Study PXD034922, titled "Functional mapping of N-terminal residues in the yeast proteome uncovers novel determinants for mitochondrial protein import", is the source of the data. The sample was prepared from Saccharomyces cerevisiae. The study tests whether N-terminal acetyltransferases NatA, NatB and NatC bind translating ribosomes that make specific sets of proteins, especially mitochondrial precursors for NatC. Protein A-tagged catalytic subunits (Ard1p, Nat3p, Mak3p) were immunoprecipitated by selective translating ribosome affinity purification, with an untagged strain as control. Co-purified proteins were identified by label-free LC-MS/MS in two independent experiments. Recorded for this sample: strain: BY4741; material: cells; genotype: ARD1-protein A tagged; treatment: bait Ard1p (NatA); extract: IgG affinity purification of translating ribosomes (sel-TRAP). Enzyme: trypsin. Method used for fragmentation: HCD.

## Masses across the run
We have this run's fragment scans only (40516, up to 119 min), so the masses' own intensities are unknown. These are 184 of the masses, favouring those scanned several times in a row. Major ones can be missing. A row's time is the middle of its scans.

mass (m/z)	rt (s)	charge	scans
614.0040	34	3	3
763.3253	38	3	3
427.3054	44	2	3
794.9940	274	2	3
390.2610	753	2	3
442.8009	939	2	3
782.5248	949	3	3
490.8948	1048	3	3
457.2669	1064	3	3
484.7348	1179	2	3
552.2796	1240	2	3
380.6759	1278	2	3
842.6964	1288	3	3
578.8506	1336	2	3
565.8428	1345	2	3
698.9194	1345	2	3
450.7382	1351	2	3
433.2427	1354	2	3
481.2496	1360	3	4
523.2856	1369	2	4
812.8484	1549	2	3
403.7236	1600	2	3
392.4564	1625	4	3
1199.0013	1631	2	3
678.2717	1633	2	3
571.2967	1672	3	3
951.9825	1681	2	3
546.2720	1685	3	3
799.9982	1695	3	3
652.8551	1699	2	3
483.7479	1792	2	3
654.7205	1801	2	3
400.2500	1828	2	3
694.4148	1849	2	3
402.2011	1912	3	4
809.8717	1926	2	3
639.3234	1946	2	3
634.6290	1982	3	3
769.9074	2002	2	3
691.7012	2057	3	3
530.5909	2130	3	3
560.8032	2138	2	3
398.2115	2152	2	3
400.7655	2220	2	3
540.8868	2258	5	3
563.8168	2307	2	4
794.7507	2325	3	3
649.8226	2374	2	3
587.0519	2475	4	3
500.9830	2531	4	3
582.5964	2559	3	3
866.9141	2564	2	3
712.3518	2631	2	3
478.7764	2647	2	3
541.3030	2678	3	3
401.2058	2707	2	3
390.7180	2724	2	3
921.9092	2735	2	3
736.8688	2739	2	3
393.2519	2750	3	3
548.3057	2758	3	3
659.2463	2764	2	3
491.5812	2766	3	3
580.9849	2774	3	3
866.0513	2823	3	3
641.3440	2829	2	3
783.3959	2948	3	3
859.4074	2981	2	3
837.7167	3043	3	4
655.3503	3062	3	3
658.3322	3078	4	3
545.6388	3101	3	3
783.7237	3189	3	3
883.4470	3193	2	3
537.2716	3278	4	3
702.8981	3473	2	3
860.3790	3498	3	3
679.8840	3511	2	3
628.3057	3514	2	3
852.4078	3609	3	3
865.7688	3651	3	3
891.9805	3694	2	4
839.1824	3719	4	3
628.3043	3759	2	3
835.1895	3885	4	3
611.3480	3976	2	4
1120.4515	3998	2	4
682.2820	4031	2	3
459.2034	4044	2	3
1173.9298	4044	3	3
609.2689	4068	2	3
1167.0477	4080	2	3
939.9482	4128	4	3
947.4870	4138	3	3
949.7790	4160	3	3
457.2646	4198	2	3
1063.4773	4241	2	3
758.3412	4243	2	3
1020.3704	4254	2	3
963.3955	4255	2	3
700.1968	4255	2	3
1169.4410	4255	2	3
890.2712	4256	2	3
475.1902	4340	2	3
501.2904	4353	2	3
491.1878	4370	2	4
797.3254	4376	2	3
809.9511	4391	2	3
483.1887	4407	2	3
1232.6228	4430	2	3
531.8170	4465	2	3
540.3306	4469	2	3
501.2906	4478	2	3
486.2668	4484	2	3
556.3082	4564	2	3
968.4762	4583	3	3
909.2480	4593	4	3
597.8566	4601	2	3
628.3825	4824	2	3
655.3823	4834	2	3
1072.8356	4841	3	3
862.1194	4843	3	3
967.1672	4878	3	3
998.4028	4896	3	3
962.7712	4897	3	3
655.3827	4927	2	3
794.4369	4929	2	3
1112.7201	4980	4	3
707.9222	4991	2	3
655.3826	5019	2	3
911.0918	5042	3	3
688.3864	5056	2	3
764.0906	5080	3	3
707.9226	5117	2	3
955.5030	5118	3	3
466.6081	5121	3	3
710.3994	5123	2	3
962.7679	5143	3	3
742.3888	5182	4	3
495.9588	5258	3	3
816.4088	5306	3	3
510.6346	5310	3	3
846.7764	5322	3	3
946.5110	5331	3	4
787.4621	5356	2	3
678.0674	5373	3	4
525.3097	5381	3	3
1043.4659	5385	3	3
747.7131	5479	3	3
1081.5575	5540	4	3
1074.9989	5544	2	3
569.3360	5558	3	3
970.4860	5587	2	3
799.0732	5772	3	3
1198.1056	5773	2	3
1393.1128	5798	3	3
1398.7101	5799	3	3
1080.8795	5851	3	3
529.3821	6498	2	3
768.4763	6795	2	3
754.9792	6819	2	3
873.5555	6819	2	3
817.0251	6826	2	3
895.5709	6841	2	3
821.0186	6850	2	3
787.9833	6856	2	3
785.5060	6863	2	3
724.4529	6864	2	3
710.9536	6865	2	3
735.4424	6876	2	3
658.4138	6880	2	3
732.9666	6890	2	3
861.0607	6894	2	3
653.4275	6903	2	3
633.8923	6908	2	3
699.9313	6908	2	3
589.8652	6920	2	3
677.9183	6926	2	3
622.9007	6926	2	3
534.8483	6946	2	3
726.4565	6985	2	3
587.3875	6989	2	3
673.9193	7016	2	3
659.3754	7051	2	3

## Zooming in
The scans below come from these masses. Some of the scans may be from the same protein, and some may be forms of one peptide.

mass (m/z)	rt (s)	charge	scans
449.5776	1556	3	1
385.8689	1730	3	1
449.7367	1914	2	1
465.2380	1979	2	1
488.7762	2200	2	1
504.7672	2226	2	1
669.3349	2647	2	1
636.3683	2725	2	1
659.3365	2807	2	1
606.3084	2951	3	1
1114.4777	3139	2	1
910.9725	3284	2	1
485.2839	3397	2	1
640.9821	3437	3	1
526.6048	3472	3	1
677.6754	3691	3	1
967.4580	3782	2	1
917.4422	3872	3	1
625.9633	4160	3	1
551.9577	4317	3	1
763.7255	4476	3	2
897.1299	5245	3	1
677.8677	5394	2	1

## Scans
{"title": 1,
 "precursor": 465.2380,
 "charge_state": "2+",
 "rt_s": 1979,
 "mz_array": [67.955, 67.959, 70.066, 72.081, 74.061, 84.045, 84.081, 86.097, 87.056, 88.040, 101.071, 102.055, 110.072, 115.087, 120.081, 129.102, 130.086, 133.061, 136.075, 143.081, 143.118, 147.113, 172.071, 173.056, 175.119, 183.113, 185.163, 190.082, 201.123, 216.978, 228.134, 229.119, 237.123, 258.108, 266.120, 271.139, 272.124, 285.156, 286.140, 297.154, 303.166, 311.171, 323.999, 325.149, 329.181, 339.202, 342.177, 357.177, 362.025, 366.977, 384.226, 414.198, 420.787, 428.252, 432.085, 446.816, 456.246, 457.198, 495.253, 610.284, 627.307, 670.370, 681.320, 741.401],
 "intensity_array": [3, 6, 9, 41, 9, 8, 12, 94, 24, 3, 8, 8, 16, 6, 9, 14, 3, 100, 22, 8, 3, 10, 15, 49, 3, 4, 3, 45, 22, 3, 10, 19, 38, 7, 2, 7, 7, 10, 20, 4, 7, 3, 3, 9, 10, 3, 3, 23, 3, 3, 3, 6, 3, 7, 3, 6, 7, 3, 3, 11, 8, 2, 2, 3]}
Match: VEGAVGNLGN
Confidence: 0.99
Next best: -
What each peak is: 133.061 is y1 | 190.082 is y2 | 303.166 is y3 | 229.119 is b2 | 286.140 is b3 | 357.177 is b4 | 456.246 is b5 | 627.307 is b7 | 172.071 is y2-H2O | 173.056 is y2-NH3 | 285.156 is y3-H2O | 495.253 is b6-H2O | 610.284 is b7-NH3 | 201.123 is a2 | 329.181 is a4 | 428.252 is a5 | 228.134 is internal-NL | 258.108 is internal-EGA | 271.139 is internal-VGN | 342.177 is internal-AVGN | 384.226 is internal-VGNL | 72.081 is imm. V | 84.045 is imm. E-H2O | 86.097 is imm. L/I | 87.056 is imm. N | 102.055 is imm. E

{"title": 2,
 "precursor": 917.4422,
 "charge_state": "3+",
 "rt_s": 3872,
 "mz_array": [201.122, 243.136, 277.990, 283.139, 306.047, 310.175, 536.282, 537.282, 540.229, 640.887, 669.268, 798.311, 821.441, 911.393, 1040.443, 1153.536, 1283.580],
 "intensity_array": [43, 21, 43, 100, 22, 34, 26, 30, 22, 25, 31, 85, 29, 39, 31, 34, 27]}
Match: LSAPGQPGLYIDQQELELEEDDYK
Confidence: 0.90
Next best: -
What each peak is: 310.175 is y2 | 540.229 is y4 | 669.268 is y5 | 798.311 is y6 | 911.393 is y7 | 1040.443 is y8 | 201.122 is b2 | 821.441 is b9 | 536.282 is b6-H2O | 283.139 is internal-PGQ

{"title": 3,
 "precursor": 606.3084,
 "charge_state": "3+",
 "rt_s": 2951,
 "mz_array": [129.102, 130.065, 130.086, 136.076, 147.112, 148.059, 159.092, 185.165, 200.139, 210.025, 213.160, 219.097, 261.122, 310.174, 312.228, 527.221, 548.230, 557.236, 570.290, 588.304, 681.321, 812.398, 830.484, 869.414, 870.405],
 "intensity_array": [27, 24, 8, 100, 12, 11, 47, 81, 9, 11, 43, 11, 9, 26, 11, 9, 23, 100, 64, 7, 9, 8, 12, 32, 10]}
Match: LVVISDASYGNQPYYK
Confidence: 0.90
Next best: -
What each peak is: 147.112 is y1 | 310.174 is y2 | 570.290 is y4 | 812.398 is y6 | 869.414 is y7 | 213.160 is b2 | 312.228 is b3 | 129.102 is y1-H2O | 130.086 is y1-NH3 | 681.321 is y5-NH3 | 185.165 is a2 | 261.122 is internal-PY | 136.076 is imm. Y

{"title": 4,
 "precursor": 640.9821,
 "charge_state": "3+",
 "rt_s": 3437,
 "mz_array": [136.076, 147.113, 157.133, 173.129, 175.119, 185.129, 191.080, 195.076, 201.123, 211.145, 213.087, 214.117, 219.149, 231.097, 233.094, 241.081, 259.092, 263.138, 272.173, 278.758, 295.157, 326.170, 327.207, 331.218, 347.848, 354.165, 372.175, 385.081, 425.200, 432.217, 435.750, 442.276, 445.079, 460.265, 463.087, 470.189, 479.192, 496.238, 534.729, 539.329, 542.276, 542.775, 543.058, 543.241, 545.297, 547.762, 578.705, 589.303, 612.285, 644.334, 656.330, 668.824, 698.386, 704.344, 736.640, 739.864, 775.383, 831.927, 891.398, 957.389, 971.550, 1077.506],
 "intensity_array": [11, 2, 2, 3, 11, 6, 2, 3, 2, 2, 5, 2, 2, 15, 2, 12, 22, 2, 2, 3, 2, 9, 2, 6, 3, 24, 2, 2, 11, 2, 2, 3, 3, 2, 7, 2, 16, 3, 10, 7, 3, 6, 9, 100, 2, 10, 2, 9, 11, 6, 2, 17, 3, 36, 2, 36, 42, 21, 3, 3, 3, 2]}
Match: EEIAAALESVGFDEERR
Confidence: 0.99
Next best: -
What each peak is: 175.119 is y1 | 331.218 is y2 | 460.265 is y3 | 589.303 is y4 | 295.157 is y4²⁺ | 704.344 is y5 | 547.762 is y9²⁺ | 612.285 is y10²⁺ | 668.824 is y11²⁺ | 739.864 is y13²⁺ | 775.383 is y14²⁺ | 831.927 is y15²⁺ | 259.092 is b2 | 372.175 is b3 | 891.398 is y7-NH3 | 1077.506 is y9-NH3 | 241.081 is b2-H2O | 354.165 is b3-H2O | 425.200 is b4-H2O | 496.238 is b5-H2O | 231.097 is a2 | 157.133 is internal-IA-CO | 185.129 is internal-IA | 214.117 is internal-AAA

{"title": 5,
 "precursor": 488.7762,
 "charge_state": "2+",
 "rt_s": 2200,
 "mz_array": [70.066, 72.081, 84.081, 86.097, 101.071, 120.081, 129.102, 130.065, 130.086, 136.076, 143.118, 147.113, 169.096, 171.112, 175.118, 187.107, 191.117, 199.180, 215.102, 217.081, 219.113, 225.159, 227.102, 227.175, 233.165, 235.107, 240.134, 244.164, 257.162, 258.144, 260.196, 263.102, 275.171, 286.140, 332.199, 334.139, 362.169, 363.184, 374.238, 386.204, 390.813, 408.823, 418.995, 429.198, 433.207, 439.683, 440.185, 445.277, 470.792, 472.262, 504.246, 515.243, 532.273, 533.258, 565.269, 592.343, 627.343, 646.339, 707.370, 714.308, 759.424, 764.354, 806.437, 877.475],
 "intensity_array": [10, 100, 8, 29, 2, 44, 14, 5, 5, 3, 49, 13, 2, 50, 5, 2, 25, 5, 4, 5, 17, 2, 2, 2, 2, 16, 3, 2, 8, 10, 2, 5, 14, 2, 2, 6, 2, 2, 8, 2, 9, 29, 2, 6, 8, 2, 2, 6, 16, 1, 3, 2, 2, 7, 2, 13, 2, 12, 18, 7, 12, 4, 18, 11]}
Match: VAVDFAVQK
Confidence: 0.99
Next best: -
What each peak is: 147.113 is y1 | 275.171 is y2 | 374.238 is y3 | 445.277 is y4 | 592.343 is y5 | 707.370 is y6 | 806.437 is y7 | 877.475 is y8 | 171.112 is b2 | 532.273 is b5 | 129.102 is y1-H2O | 130.086 is y1-NH3 | 257.162 is y2-H2O | 258.144 is y2-NH3 | 143.118 is a2 | 187.107 is internal-VD-CO | 191.117 is internal-FA-CO | 215.102 is internal-VD | 219.113 is internal-FA | 235.107 is internal-DF-CO | 263.102 is internal-DF | 286.140 is internal-AVD | 334.139 is internal-DFA | 362.169 is internal-VDF | 433.207 is internal-AVDF | 72.081 is imm. V | 84.081 is imm. K-NH3 | 101.071 is imm. Q | 120.081 is imm. F

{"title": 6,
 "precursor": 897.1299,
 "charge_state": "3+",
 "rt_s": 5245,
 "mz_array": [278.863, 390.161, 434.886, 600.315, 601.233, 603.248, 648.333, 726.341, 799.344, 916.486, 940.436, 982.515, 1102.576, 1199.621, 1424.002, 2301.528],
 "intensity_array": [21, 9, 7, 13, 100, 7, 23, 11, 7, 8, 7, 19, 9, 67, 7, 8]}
Match: STNSPAPAPPQELTVPWDDIEALLK
Confidence: 0.60
Next best: -
What each peak is: 916.486 is y8 | 1102.576 is y9 | 1199.621 is y10 | 600.315 is y10²⁺ | 982.515 is y17²⁺ | 390.161 is b4 | 726.341 is b8

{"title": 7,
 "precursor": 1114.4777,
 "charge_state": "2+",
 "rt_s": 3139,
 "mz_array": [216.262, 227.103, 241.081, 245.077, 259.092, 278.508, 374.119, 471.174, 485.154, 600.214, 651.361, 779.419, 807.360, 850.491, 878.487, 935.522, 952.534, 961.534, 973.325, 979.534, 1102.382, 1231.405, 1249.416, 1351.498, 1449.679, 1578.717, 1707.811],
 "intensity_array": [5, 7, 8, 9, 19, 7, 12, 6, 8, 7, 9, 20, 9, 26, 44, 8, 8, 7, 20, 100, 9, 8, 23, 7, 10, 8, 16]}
Match: RLAFYQVTPEEDEEEDEE
Confidence: 0.90
Next best: -
What each peak is: 1249.416 is y10 | 651.361 is b5 | 779.419 is b6 | 878.487 is b7 | 979.534 is b8 | 1449.679 is b12 | 1578.717 is b13 | 1707.811 is b14 | 259.092 is y2-H2O | 374.119 is y3-H2O | 1231.405 is y10-H2O | 961.534 is b8-H2O | 850.491 is a7 | 227.103 is internal-PE | 245.077 is internal-ED | 471.174 is internal-PEED | 600.214 is internal-PEEDE

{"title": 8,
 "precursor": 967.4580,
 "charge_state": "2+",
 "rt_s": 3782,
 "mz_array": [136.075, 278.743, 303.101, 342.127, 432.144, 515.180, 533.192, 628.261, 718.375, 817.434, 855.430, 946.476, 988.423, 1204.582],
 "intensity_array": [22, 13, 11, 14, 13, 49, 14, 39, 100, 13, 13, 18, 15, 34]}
Match: (ac)-MEETIENVEVPSSNVSK
Confidence: 0.90
Next best: -
What each peak is: 718.375 is y7 | 817.434 is y8 | 946.476 is y9 | 303.101 is b2 | 432.144 is b3 | 533.192 is b4 | 988.423 is b8 | 515.180 is b4-H2O | 628.261 is b5-H2O

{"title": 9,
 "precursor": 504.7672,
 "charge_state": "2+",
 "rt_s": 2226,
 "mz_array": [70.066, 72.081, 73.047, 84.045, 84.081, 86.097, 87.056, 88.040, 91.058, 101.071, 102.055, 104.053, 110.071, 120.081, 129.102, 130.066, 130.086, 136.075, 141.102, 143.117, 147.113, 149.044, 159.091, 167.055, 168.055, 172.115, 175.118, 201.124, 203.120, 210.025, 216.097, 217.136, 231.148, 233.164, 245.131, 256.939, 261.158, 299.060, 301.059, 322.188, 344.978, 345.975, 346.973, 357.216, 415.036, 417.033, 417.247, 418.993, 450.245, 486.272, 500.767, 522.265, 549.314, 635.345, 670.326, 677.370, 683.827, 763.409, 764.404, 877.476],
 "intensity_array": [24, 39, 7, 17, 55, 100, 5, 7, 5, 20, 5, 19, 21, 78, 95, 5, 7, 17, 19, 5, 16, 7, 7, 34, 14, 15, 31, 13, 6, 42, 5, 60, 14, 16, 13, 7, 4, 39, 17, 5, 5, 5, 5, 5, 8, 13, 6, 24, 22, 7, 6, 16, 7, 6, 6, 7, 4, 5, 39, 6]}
Match: MLSQVGFAR
Confidence: 0.99
Next best: -
What each peak is: 175.118 is y1 | 450.245 is y4 | 549.314 is y5 | 677.370 is y6 | 764.404 is y7 | 245.131 is b2 | 217.136 is a2 | 72.081 is imm. V | 84.045 is imm. Q-NH3 | 86.097 is imm. L/I | 101.071 is imm. Q | 104.053 is imm. M | 120.081 is imm. F

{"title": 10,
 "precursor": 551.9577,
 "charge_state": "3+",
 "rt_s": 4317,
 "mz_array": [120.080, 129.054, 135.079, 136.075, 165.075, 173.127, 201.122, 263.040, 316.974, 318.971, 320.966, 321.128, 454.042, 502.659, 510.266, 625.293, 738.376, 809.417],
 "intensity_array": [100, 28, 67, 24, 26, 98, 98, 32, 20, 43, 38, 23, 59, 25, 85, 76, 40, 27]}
Match: SIANAFQIAIDTYAR
Confidence: 0.90
Next best: -
What each peak is: 510.266 is y4 | 625.293 is y5 | 738.376 is y6 | 809.417 is y7 | 201.122 is b2 | 173.127 is a2 | 120.080 is imm. F | 136.075 is imm. Y

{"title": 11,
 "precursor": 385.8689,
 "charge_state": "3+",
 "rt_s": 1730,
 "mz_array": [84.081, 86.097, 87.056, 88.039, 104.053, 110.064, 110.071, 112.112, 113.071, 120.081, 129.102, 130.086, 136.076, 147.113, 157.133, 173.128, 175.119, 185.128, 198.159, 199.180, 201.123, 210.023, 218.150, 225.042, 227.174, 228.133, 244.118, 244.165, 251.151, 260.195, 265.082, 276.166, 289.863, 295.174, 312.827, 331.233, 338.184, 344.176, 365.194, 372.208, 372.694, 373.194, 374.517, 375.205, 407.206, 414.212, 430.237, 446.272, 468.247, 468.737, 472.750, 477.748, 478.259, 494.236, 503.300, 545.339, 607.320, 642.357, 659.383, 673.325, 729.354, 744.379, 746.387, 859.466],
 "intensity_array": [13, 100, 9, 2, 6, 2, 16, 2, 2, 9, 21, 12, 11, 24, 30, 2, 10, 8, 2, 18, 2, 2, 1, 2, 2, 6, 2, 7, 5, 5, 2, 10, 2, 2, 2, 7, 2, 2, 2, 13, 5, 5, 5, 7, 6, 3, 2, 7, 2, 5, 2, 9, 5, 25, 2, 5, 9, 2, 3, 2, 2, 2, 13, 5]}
Match: NPSLHLSMTR
Confidence: 0.99
Next best: -
What each peak is: 175.119 is y1 | 276.166 is y2 | 407.206 is y3 | 494.236 is y4 | 607.320 is y5 | 744.379 is y6 | 372.694 is y6²⁺ | 472.750 is y8²⁺ | 375.205 is b7²⁺ | 87.056 is a1 | 173.128 is internal-SL-CO | 201.123 is internal-SL | 251.151 is internal-LH | 338.184 is internal-SLH | 86.097 is imm. L/I | 104.053 is imm. M | 110.071 is imm. H

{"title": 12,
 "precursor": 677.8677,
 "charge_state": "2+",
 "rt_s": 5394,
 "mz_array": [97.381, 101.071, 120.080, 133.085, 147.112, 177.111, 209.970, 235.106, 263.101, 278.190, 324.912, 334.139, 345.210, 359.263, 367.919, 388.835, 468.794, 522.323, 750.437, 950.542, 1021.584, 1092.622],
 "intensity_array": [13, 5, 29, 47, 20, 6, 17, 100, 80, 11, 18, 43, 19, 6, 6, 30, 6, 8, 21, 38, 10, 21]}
Match: DFAASLLDYVLK
Confidence: 0.99
Next best: -
What each peak is: 147.112 is y1 | 359.263 is y3 | 522.323 is y4 | 750.437 is y6 | 950.542 is y8 | 1021.584 is y9 | 1092.622 is y10 | 263.101 is b2 | 334.139 is b3 | 235.106 is a2 | 120.080 is imm. F

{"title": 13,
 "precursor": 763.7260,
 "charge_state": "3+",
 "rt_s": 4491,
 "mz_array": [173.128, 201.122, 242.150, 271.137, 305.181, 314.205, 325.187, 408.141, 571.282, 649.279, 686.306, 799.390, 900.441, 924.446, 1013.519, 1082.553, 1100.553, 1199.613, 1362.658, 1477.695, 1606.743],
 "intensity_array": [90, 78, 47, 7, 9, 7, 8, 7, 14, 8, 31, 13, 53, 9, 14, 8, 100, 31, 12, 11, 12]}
Match: SLLQAAVEDYVSITIDHESAK
Confidence: 0.99
Next best: -
What each peak is: 305.181 is y3 | 571.282 is y5 | 686.306 is y6 | 799.390 is y7 | 900.441 is y8 | 1013.519 is y9 | 1100.553 is y10 | 1199.613 is y11 | 1477.695 is y13 | 1606.743 is y14 | 924.446 is y17²⁺ | 201.122 is b2 | 314.205 is b3 | 1082.553 is y10-H2O | 173.128 is a2 | 242.150 is internal-LQ | 271.137 is internal-QAA | 408.141 is internal-EDY

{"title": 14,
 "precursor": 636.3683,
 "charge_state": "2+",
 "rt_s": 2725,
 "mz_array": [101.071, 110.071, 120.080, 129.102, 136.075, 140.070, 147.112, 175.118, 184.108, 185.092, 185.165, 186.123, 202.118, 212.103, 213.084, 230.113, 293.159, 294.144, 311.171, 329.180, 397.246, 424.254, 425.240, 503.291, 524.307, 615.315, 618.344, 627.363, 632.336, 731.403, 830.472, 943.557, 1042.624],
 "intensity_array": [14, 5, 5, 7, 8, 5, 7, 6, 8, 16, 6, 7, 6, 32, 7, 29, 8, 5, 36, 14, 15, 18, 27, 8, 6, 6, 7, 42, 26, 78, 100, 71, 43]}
Match: QTVIVVENLTR
Confidence: 0.99
Next best: -
What each peak is: 175.118 is y1 | 503.291 is y4 | 632.336 is y5 | 731.403 is y6 | 830.472 is y7 | 943.557 is y8 | 1042.624 is y9 | 230.113 is b2 | 329.180 is b3 | 615.315 is y5-NH3 | 212.103 is b2-H2O | 213.084 is b2-NH3 | 311.171 is b3-H2O | 424.254 is b4-H2O | 425.240 is b4-NH3 | 524.307 is b5-NH3 | 101.071 is a1 | 202.118 is a2 | 627.363 is precursor-H2O²⁺

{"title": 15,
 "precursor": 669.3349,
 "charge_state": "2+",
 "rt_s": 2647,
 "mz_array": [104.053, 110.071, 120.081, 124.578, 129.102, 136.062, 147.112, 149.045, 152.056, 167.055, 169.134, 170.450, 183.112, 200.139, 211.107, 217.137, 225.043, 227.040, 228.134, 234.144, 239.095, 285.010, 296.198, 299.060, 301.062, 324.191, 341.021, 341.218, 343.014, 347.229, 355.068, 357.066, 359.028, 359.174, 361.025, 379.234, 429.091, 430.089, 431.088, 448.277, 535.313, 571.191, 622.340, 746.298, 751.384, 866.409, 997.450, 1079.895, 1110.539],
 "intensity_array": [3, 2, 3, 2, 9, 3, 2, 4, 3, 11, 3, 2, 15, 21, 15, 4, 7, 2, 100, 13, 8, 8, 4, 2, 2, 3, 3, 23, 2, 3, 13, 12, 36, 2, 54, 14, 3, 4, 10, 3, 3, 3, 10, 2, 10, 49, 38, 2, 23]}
Match: LNLMDESSTISK
Confidence: 0.99
Next best: -
What each peak is: 147.112 is y1 | 234.144 is y2 | 347.229 is y3 | 448.277 is y4 | 535.313 is y5 | 622.340 is y6 | 751.384 is y7 | 866.409 is y8 | 997.450 is y9 | 1110.539 is y10 | 228.134 is b2 | 341.218 is b3 | 129.102 is y1-H2O | 211.107 is b2-NH3 | 324.191 is b3-NH3 | 200.139 is a2 | 359.174 is internal-NLM | 104.053 is imm. M

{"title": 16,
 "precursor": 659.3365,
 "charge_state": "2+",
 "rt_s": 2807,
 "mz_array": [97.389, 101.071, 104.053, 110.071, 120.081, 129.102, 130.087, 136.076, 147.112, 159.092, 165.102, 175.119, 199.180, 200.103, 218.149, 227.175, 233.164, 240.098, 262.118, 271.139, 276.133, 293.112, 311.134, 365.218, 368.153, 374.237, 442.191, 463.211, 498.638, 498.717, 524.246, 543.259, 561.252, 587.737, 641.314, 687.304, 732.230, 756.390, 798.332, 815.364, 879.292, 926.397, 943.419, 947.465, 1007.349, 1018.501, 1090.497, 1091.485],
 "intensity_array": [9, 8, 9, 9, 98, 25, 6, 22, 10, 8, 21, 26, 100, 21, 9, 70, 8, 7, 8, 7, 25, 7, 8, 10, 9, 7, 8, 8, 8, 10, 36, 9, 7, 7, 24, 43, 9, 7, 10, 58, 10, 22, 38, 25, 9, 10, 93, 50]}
Match: ILFQQYGYER at M+1
Confidence: 0.99
Next best: -
What each peak is: 175.119 is y1 | 524.246 is y4 | 687.304 is y5 | 815.364 is y6 | 943.419 is y7 | 1090.497 is y8 | 227.175 is b2 | 374.237 is b3 | 798.332 is y6-NH3 | 926.397 is y7-NH3 | 463.211 is y7-H2O²⁺ | 199.180 is a2 | 276.133 is internal-FQ | 293.112 is internal-YE | 101.071 is imm. Q | 120.081 is imm. F | 136.076 is imm. Y

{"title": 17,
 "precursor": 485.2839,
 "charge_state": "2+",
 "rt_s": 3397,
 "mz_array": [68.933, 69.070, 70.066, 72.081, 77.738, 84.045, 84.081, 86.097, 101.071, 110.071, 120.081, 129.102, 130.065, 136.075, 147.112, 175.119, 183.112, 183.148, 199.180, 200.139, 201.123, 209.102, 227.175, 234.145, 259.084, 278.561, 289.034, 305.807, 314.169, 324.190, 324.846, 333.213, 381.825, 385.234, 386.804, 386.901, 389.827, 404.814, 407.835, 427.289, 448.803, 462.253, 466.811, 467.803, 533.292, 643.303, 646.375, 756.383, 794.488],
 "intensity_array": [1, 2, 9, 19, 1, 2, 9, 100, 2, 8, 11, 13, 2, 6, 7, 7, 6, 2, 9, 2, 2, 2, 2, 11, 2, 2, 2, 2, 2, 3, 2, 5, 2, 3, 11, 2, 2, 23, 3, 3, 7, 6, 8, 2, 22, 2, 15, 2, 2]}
Match: (pyro)-QVIIAEVSK
Confidence: 0.99
Next best: -
What each peak is: 147.112 is y1 | 234.145 is y2 | 333.213 is y3 | 462.253 is y4 | 533.292 is y5 | 646.375 is y6 | 324.190 is b3 | 129.102 is y1-H2O | 84.045 is a1 | 183.112 is a2 | 199.180 is internal-II-CO | 227.175 is internal-II | 314.169 is internal-IAE | 72.081 is imm. V | 84.081 is imm. K-NH3 | 86.097 is imm. L/I | 101.071 is imm. Q

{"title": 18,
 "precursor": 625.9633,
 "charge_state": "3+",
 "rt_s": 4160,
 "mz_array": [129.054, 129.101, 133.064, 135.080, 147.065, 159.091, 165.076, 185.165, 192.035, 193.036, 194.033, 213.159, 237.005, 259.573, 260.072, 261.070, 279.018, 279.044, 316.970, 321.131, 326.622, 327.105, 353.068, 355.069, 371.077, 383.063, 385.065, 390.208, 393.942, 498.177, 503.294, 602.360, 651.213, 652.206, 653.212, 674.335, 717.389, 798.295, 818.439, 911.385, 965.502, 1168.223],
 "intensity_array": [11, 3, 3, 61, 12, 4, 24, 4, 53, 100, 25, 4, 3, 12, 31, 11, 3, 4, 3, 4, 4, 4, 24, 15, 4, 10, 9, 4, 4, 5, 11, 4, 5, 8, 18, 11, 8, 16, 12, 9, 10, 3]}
Match: HNMDWNLFTDVLSQR
Confidence: 0.90
Next best: -
What each peak is: 390.208 is y3 | 503.294 is y4 | 602.360 is y5 | 717.389 is y6 | 818.439 is y7 | 965.502 is y8 | 498.177 is b4 | 798.295 is b6 | 911.385 is b7 | 159.091 is imm. W

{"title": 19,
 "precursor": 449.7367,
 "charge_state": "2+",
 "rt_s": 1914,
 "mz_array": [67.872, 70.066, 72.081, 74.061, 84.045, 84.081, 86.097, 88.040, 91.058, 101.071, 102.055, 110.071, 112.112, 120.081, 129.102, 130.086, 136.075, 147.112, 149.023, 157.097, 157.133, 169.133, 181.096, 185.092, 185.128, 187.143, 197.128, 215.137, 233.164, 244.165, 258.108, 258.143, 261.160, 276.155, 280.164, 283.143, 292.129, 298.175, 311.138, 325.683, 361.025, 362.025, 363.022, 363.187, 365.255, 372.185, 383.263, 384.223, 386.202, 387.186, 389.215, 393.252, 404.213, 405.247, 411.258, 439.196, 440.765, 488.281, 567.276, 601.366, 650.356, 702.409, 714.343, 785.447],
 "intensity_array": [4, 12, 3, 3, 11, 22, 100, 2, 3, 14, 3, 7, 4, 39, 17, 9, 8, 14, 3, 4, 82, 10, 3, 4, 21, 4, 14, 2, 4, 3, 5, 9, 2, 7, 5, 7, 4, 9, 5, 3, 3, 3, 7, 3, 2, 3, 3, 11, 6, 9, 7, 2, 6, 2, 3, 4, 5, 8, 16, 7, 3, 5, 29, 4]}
Match: ALFYQEK
Confidence: 0.99
Next best: -
What each peak is: 147.112 is y1 | 276.155 is y2 | 404.213 is y3 | 567.276 is y4 | 714.343 is y5 | 185.128 is b2 | 129.102 is y1-H2O | 130.086 is y1-NH3 | 258.143 is y2-H2O | 386.202 is y3-H2O | 387.186 is y3-NH3 | 157.133 is a2 | 233.164 is internal-LF-CO | 258.108 is internal-QE | 261.160 is internal-LF | 283.143 is internal-FY-CO | 292.129 is internal-YQ | 311.138 is internal-FY | 439.196 is internal-FYQ | 84.045 is imm. E-H2O | 84.081 is imm. K-NH3 | 86.097 is imm. L/I | 101.071 is imm. Q | 102.055 is imm. E | 120.081 is imm. F | 136.075 is imm. Y

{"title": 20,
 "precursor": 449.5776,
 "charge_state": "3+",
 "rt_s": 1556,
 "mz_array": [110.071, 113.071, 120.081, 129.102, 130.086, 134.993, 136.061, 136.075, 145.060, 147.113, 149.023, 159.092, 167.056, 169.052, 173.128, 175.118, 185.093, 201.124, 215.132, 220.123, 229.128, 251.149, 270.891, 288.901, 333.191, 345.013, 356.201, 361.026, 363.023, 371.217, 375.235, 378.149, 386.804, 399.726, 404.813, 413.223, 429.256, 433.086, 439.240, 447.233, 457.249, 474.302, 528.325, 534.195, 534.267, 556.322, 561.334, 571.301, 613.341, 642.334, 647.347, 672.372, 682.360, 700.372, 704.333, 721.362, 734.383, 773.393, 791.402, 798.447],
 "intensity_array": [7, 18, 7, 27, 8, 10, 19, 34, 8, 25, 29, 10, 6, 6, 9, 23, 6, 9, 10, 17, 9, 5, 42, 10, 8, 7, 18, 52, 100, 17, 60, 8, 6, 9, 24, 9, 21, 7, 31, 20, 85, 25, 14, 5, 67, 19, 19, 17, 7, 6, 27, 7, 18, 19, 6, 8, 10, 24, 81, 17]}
Match: RAQTVGSLSGGWK
Confidence: 0.99
Next best: -
What each peak is: 147.113 is y1 | 333.191 is y2 | 447.233 is y4 | 534.267 is y5 | 647.347 is y6 | 734.383 is y7 | 791.402 is y8 | 356.201 is b3 | 457.249 is b4 | 229.128 is b4²⁺ | 556.322 is b5 | 613.341 is b6 | 700.372 is b7 | 129.102 is y1-H2O | 130.086 is y1-NH3 | 773.393 is y8-H2O | 439.240 is b4-H2O | 220.123 is b4-H2O²⁺ | 682.360 is b7-H2O | 429.256 is a4 | 528.325 is a5 | 672.372 is a7 | 145.060 is internal-GS | 173.128 is internal-TV-CO | 201.124 is internal-TV | 159.092 is imm. W

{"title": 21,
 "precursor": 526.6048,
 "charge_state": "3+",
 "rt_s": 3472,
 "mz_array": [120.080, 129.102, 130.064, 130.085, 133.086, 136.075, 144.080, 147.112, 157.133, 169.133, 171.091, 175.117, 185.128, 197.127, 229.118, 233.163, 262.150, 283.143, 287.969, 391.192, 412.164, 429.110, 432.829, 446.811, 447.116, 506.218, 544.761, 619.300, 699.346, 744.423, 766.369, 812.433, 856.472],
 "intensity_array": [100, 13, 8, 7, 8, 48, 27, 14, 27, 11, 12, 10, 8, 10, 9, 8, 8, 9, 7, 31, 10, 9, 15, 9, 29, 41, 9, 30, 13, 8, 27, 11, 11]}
Match: DLKPMNIFIDESR
Confidence: 0.99
Next best: -
What each peak is: 175.117 is y1 | 262.150 is y2 | 391.192 is y3 | 506.218 is y4 | 619.300 is y5 | 766.369 is y6 | 229.118 is b2 | 699.346 is b6 | 812.433 is b7 | 120.080 is imm. F

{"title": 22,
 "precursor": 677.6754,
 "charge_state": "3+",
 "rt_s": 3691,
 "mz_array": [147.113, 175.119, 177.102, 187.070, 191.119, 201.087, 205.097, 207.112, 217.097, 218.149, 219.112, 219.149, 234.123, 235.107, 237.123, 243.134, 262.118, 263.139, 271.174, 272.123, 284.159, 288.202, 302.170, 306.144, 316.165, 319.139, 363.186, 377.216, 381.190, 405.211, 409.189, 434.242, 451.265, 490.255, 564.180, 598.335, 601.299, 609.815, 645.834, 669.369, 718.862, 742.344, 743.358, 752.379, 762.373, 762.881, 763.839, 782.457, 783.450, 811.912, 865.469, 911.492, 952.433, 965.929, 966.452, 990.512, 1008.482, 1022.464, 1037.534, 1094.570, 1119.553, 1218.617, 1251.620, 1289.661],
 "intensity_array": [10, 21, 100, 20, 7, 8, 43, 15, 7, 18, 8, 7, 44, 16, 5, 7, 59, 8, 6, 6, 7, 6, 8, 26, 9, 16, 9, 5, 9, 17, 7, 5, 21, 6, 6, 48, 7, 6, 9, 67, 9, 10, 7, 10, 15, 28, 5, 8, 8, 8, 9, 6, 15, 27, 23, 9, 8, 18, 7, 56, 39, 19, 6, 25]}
Match: GFGFVSFAVEDDTKEALAK
Confidence: 0.99
Next best: -
What each peak is: 147.113 is y1 | 218.149 is y2 | 990.512 is y9 | 1119.553 is y10 | 1218.617 is y11 | 609.815 is y11²⁺ | 1289.661 is y12 | 718.862 is y13²⁺ | 762.373 is y14²⁺ | 811.912 is y15²⁺ | 205.097 is b2 | 262.118 is b3 | 409.189 is b4 | 742.344 is b7 | 601.299 is y11-NH3²⁺ | 177.102 is a2 | 234.123 is a3 | 381.190 is a4 | 306.144 is internal-SFA | 405.211 is internal-VSFA
Another precursor seems to contribute: NFGATLEFITDK (2+, m/z 678.35): 319.139 is b3 | 363.186 is y3 | 752.379 is y6 | 865.469 is y7 | 1094.570 is y10

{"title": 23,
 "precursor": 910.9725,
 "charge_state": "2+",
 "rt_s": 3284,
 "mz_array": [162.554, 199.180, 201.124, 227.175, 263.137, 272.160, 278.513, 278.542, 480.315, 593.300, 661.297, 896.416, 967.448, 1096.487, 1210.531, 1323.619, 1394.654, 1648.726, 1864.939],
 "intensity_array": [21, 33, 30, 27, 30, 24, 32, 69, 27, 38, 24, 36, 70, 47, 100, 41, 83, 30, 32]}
Match: LITVALNEASTDSPSFR
Confidence: 0.99
Next best: -
What each peak is: 593.300 is y5 | 896.416 is y8 | 967.448 is y9 | 1096.487 is y10 | 1210.531 is y11 | 1323.619 is y12 | 1394.654 is y13 | 227.175 is b2 | 480.315 is b5-H2O | 199.180 is a2 | 201.124 is internal-TV | 272.160 is internal-TVA

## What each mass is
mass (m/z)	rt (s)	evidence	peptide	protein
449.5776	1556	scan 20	RAQTVGSLSGGWK	NEW1
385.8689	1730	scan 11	NPSLHLSMTR	NOP4
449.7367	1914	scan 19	ALFYQEK	NEW1
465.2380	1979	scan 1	VEGAVGNLGN	RPL22A
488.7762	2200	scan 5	VAVDFAVQK	NOP4
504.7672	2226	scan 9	MLSQVGFAR	GCN2
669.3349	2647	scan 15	LNLMDESSTISK	RPI1
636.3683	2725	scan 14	QTVIVVENLTR	NEW1
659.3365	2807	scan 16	ILFQQYGYER at M+1	RPI1
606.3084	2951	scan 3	LVVISDASYGNQPYYK	TY1B-JR2 (or a close relative)
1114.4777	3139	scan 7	RLAFYQVTPEEDEEEDEE	RPL22A
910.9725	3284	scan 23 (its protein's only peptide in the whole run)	LITVALNEASTDSPSFR	LAM1 (rests on one peptide)
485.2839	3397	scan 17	(pyro)-QVIIAEVSK	RPG1
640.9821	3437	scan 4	EEIAAALESVGFDEERR	NEW1
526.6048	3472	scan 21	DLKPMNIFIDESR	GCN2
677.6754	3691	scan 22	GFGFVSFAVEDDTKEALAK	NOP4
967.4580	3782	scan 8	(ac)-MEETIENVEVPSSNVSK	NOP4
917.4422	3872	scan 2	LSAPGQPGLYIDQQELELEEDDYK	TY1B-JR2 (or a close relative)
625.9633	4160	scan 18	HNMDWNLFTDVLSQR	GIP3
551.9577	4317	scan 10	SIANAFQIAIDTYAR	SEC1
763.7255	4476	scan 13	SLLQAAVEDYVSITIDHESAK	RPG1
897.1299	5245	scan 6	STNSPAPAPPQELTVPWDDIEALLK (uncertain)	MDY2, if the peptide is right
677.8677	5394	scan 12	DFAASLLDYVLK	TAF6

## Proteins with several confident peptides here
- Scans 1 and 7: 2 peptides of Large ribosomal subunit protein eL22A (RPL22A, P05749). These scans cover residues 43-52 and 104-121 of its 121 residues.
- Scans 2 and 3: 2 peptides of Transposon Ty1-JR2 Gag-Pol polyprotein (TY1B-JR2, P47100). These scans cover residues 1507-1530 and 1605-1620 of its 1755 residues. Each could also come from a close relative.
- Scans 4, 14, 19 and 20: 4 peptides of [NU+] prion formation protein 1 (NEW1, Q08972). These scans cover residues 406-416, 555-561 and 665-693 of its 1196 residues.
- Scans 5, 8, 11 and 22: 4 peptides of Nucleolar protein 4 (NOP4, P37838). These scans cover residues 1-17, 67-85, 218-226 and 454-463 of its 685 residues.
- Scans 9 and 21: 2 peptides of eIF-2-alpha kinase GCN2 (GCN2, P15442). These scans cover residues 835-847 and 1205-1213 of its 1659 residues.
- Scans 13 and 17: 2 peptides of Eukaryotic translation initiation factor 3 subunit A (RPG1, P38249). These scans cover residues 468-488 and 699-707 of its 964 residues.
- Scans 15 and 16: 2 peptides of Negative RAS protein regulator protein (RPI1, P23250). These scans cover residues 10-21 and 136-145 of its 407 residues.